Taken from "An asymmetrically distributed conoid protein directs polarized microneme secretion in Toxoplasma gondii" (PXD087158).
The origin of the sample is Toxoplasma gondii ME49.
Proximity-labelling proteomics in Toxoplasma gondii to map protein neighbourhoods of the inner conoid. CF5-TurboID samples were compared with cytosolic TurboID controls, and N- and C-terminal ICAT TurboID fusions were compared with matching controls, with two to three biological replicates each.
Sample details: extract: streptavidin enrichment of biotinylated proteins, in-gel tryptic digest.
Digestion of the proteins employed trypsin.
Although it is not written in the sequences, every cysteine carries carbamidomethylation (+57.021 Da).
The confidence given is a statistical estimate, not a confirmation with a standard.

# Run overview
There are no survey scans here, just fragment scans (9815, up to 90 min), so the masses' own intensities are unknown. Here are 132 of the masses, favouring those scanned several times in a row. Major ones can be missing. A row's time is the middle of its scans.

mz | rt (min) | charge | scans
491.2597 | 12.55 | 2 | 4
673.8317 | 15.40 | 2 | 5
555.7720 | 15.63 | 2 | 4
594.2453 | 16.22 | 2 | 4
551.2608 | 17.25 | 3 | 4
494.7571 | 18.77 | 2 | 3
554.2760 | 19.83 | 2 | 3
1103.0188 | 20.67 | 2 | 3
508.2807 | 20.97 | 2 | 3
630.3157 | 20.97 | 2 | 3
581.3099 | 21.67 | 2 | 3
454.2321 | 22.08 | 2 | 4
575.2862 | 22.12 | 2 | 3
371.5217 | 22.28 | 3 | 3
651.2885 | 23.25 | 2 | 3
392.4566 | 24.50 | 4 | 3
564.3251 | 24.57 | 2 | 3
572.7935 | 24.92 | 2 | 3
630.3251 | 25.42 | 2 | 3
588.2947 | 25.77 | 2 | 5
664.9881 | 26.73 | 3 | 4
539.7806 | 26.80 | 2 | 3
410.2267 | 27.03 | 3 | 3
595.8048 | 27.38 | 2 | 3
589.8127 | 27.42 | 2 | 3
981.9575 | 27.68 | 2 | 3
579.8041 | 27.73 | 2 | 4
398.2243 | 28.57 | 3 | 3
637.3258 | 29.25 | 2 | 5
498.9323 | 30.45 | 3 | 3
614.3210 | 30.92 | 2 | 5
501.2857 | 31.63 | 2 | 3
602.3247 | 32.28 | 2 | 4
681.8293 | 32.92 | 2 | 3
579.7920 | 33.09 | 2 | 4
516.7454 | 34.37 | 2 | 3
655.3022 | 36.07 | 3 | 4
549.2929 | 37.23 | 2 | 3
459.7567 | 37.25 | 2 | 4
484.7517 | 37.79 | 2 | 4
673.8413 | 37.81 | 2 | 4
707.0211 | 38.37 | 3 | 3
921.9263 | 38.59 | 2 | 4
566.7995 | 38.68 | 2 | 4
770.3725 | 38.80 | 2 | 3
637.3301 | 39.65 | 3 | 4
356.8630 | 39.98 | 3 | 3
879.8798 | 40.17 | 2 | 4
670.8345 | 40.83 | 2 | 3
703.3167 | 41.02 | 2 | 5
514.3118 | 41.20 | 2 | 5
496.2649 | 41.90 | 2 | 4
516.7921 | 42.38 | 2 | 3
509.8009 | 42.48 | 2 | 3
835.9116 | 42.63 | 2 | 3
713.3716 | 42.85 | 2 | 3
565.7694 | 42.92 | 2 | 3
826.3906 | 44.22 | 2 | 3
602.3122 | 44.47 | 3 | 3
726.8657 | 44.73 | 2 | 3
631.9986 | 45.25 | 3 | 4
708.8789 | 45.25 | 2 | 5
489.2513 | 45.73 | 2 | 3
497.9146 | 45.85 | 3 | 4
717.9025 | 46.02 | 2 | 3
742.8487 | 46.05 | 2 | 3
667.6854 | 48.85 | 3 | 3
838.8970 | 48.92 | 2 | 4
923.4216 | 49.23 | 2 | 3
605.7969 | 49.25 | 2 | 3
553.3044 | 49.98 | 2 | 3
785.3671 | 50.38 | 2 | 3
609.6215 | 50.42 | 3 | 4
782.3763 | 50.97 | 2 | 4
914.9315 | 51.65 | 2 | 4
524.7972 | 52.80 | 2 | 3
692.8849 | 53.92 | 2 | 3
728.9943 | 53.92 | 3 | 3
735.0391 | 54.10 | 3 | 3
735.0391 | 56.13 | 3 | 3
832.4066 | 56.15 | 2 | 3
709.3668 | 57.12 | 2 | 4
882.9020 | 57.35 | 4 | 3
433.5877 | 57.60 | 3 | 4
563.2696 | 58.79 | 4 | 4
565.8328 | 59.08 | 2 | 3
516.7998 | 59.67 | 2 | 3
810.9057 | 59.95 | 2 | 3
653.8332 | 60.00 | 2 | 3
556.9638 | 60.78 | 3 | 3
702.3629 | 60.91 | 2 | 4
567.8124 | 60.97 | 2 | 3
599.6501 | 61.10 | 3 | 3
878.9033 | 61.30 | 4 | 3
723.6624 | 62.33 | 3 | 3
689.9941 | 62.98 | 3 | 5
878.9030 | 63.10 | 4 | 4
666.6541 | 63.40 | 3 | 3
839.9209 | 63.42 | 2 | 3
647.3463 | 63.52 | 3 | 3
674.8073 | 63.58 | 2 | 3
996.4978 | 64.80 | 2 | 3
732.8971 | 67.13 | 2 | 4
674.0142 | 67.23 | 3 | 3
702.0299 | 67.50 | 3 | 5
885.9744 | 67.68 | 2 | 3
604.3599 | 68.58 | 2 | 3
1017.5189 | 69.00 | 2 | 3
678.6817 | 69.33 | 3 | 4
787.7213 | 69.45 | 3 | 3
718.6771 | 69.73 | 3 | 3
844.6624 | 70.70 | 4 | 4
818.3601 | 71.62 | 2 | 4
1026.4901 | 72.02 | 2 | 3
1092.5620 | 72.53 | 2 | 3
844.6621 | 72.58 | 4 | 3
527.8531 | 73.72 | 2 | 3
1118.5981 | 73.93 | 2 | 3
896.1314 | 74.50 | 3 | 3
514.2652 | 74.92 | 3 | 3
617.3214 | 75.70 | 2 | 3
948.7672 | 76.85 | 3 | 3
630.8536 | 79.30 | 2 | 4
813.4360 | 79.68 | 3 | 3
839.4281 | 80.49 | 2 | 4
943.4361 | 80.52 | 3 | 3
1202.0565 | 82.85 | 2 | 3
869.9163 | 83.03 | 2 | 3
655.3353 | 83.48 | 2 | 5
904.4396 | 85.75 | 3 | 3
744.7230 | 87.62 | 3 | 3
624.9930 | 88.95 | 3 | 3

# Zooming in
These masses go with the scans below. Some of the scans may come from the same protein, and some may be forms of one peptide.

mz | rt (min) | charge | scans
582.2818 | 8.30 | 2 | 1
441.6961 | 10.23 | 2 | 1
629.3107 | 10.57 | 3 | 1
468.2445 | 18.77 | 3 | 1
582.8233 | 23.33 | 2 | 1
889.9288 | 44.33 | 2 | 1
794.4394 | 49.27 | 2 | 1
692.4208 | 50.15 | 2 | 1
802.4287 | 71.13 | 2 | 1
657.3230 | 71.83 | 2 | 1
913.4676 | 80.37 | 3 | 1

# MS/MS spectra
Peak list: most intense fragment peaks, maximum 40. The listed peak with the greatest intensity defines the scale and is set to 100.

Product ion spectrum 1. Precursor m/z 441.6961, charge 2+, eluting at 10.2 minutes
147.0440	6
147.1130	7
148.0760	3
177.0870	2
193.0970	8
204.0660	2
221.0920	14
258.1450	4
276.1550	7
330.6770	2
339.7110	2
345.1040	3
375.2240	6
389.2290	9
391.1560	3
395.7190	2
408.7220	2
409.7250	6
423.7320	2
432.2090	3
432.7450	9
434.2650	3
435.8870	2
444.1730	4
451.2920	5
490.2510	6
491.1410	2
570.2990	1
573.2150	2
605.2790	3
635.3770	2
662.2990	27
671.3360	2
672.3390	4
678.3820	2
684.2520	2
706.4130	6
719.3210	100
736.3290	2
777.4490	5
Candidate: YGGDDVEK (high, 99%)
Protein: RNA recognition motif-containing protein (TGME49_290660, S8F3H0)
Ions assigned: 719.3210 y(7), 662.2990 y(6), 221.0920 b(2), 193.0970 a(2), 276.1550 y(2), 147.1130 y(1), 375.2240 y(3), 490.2510 y(4), 258.1450 y(2)-H2O, 605.2790 y(5), 345.1040 internal-GGDD

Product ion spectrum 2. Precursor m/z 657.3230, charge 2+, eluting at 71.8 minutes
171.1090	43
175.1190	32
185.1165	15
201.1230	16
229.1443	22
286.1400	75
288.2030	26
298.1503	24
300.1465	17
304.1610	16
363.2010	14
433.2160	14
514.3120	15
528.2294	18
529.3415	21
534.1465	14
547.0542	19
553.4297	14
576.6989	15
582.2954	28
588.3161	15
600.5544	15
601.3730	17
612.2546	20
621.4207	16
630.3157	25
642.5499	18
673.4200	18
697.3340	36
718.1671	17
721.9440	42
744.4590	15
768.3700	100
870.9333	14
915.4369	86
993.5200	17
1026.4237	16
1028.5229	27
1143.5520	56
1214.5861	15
Candidate: GIERGNCPSPAR (very low, 15%) or DGLVGELYYER (very low, 10%)
Another sequence also explains some of the peaks.
Ions assigned for the leading candidate: 1143.5520 y(10), 175.1190 y(1)

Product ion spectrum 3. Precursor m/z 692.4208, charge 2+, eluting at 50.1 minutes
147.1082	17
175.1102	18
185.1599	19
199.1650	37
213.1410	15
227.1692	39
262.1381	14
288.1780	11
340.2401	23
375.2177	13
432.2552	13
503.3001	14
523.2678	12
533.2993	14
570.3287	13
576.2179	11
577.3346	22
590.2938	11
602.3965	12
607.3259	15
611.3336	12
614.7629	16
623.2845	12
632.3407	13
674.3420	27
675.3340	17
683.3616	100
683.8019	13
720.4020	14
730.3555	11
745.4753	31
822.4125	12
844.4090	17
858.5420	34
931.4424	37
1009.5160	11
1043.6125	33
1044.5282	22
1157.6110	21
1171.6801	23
Candidate: IVQGQILVTGLSR (fairly high, 90%)
Protein: AP2 domain transcription factor AP2X-8 (AP2X8, S8EVW3)
Ions assigned: 858.5420 y(8), 1043.6125 y(10), 1171.6801 y(11), 577.3346 y(11)-H2O(2+), 533.2993 y(5), 432.2552 y(4)
Probably mixed in: LIIISNNCPALR, 2+, precursor 692.39. Ions: 844.4090 y(7), 931.4424 y(8), 1044.5282 y(9), 1157.6110 y(10)

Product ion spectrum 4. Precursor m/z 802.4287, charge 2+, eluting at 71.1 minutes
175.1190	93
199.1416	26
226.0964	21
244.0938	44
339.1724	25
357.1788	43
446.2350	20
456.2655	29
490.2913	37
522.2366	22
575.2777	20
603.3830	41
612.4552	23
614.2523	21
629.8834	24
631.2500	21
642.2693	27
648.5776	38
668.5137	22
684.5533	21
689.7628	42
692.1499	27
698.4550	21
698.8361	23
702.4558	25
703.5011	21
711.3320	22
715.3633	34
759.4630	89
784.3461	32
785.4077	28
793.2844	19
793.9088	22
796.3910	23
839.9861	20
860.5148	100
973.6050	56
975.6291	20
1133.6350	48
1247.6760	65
Candidate: ENLNCLTGVLTTLR (high, 99%)
Protein: AP2 domain transcription factor AP2X-8 (AP2X8, S8EVW3)
Ions assigned: 860.5148 y(8), 175.1190 y(1), 759.4630 y(7), 1247.6760 y(11), 973.6050 y(9), 1133.6350 y(10), 244.0938 b(2), 357.1788 b(3), 603.3830 y(5), 490.2913 y(4), 702.4558 y(6), 339.1724 b(3)-H2O, 793.9088 precursor-NH3(2+), 631.2500 b(5)

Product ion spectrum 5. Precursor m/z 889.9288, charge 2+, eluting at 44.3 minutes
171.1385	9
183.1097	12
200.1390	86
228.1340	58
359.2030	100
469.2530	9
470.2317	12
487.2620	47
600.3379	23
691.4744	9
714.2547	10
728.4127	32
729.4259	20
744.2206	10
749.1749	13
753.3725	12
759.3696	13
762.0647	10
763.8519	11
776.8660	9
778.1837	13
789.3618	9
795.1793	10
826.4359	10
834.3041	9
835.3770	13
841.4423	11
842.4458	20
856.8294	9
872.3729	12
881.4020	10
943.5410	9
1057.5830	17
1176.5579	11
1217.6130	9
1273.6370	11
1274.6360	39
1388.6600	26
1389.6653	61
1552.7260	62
Candidate: NIYDGCNTLQIQPSR (high, 99%)
Protein: RNA recognition motif-containing protein (TGME49_290660, S8F3H0)
Ions assigned: 359.2030 y(3), 200.1390 a(2), 228.1340 b(2), 487.2620 y(4), 728.4127 y(6), 1388.6600 y(12), 470.2317 y(4)-NH3, 1273.6370 y(11), 469.2530 y(4)-H2O

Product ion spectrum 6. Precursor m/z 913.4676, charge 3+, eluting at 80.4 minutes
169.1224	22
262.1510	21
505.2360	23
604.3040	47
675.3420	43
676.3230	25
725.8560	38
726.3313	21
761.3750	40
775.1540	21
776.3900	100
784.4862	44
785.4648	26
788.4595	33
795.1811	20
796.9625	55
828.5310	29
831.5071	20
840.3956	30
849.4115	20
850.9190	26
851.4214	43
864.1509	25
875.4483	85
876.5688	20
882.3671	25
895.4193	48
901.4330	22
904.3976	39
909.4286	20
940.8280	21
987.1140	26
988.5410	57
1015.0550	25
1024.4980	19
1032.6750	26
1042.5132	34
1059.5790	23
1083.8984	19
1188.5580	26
Candidate: IGELEGEGLGSPDPVAASALVTAVQDSR (fairly high, 90%)
Protein: AP2 domain transcription factor AP2X-8 (AP2X8, S8EVW3)
Ions assigned: 776.3900 y(7), 988.5410 y(9), 604.3040 y(5), 675.3420 y(6), 1042.5132 b(11), 505.2360 y(4), 1059.5790 y(10), 262.1510 y(2), 1024.4980 b(11)-H2O

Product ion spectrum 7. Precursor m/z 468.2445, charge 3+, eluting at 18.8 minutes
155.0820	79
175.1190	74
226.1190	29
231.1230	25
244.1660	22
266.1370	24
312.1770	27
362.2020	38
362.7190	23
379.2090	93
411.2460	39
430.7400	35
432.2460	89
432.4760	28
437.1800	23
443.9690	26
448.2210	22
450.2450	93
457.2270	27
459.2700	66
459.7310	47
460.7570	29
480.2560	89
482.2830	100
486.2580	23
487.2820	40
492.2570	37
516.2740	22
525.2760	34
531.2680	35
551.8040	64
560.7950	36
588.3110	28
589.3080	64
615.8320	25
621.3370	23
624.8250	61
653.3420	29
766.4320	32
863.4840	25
Candidate: GPAGAEGPGGGIAVHR (high, 99%)
Protein: AP2 domain transcription factor AP2X-8 (AP2X8, S8EVW3)
Ions assigned: 482.2830 y(4), 432.2460 y(9)(2+), 155.0820 b(2), 175.1190 y(1), 589.3080 y(13)(2+), 624.8250 y(14)(2+), 411.2460 y(3), 560.7950 y(12)(2+), 525.2760 y(11)(2+), 766.4320 y(8), 460.7570 y(10)(2+), 226.1190 b(3), 312.1770 y(2), 863.4840 y(9), 516.2740 y(11)-H2O(2+)

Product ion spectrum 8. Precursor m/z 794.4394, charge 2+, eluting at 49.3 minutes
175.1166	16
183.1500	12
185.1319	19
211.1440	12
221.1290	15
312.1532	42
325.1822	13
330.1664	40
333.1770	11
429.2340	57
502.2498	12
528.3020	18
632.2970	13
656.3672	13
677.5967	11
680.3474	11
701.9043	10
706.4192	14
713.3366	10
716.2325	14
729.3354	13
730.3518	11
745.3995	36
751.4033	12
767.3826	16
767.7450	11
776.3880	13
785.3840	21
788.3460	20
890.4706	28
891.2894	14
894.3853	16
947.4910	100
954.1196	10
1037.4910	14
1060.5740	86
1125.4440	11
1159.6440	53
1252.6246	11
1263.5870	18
Candidate: DTLVVLGGSQTTAVAR (fairly high, 90%)
Protein: AP2 domain transcription factor AP2X-8 (AP2X8, S8EVW3)
Ions assigned: 947.4910 y(10), 1060.5740 y(11), 429.2340 b(4), 1159.6440 y(12), 312.1532 b(3)-H2O, 330.1664 b(3), 890.4706 y(9), 528.3020 b(5), 175.1166 y(1)

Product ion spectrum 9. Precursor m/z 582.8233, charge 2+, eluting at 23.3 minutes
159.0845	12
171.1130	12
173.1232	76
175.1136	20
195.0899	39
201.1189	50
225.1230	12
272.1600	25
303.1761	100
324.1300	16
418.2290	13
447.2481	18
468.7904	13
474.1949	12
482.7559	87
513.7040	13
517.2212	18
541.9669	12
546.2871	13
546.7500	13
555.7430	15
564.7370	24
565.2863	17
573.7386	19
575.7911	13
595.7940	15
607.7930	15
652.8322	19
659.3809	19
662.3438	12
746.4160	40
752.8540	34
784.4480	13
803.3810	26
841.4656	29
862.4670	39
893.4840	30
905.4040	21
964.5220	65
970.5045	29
Candidate: TVAFSIKDQR (high, 99%)
Protein: RNA recognition motif-containing protein (TGME49_290660, S8F3H0)
Ions assigned: 303.1761 y(2), 964.5220 y(8), 746.4160 y(6), 862.4670 b(8), 893.4840 y(7), 272.1600 b(3), 659.3809 y(5), 447.2481 y(7)(2+)

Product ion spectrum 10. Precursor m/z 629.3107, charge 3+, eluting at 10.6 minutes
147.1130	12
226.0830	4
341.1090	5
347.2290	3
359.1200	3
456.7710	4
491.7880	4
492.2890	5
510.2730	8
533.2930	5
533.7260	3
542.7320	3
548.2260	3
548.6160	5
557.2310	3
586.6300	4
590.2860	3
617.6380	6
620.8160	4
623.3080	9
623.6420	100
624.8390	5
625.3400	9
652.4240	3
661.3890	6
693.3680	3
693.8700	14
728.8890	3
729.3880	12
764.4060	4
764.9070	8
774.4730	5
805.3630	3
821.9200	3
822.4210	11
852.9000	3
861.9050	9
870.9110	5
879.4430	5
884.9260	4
Candidate: ENDAAHHEAHLKGESIK (high, 99%)
Protein: Ribosomal protein RPL21 (RPL21, A0A125YMU0)
Ions assigned: 147.1130 y(1), 623.3080 precursor-H2O(3+), 661.3890 y(6), 624.8390 y(11)(2+), 341.1090 b(3)-H2O, 774.4730 y(7), 533.2930 y(5), 492.2890 y(9)(2+) 13C, 491.7880 y(9)(2+), 764.4060 y(14)(2+), 226.0830 b(2)-H2O, 728.8890 y(13)(2+), 693.3680 y(12)(2+), 821.9200 y(15)(2+), 347.2290 y(3), 359.1200 b(3)

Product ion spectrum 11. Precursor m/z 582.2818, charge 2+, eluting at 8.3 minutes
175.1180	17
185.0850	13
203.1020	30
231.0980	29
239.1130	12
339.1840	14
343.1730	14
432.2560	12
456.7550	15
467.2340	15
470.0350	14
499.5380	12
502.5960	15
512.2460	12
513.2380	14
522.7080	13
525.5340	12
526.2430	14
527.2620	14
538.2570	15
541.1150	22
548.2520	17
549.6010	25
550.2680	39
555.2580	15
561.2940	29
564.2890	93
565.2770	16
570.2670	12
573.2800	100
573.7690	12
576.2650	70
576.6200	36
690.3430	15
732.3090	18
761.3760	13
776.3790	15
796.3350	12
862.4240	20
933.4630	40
Candidate: TEATAEEEKR (high, 99%)
Protein: RNA recognition motif-containing protein (TGME49_290660, S8F3H0)
Ions assigned: 573.2800 precursor-H2O(2+), 933.4630 y(8), 203.1020 a(2), 561.2940 y(4), 231.0980 b(2), 862.4240 y(7), 732.3090 b(7), 175.1180 y(1), 467.2340 y(8)(2+), 690.3430 y(5), 761.3760 y(6), 573.7690 precursor-NH3(2+), 432.2560 y(3)

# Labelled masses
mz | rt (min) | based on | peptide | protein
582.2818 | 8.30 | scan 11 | TEATAEEEKR | RNA recognition motif-containing protein (S8F3H0)
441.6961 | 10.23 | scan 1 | YGGDDVEK | RNA recognition motif-containing protein (S8F3H0)
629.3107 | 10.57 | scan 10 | ENDAAHHEAHLKGESIK | RPL21
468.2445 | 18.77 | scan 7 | GPAGAEGPGGGIAVHR | AP2X8
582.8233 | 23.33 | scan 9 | TVAFSIKDQR | RNA recognition motif-containing protein (S8F3H0)
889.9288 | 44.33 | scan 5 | NIYDGCNTLQIQPSR | RNA recognition motif-containing protein (S8F3H0)
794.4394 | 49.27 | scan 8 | DTLVVLGGSQTTAVAR | AP2X8
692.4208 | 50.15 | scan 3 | IVQGQILVTGLSR | AP2X8
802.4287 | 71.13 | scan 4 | ENLNCLTGVLTTLR | AP2X8
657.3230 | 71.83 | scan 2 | GIERGNCPSPAR (only a guess) | -
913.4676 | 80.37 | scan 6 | IGELEGEGLGSPDPVAASALVTAVQDSR | AP2X8

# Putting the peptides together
- Scans 1, 5, 9 and 11: 4 peptides of RNA recognition motif-containing protein (TGME49_290660, S8F3H0). These scans cover residues 78-92 and 329-356 of its 446 residues.
- Scans 3, 4, 6, 7 and 8: 5 peptides of AP2 domain transcription factor AP2X-8 (AP2X8, S8EVW3). These scans cover residues 318-359, 1473-1488, 2666-2681 and 3338-3350 of its 3817 residues.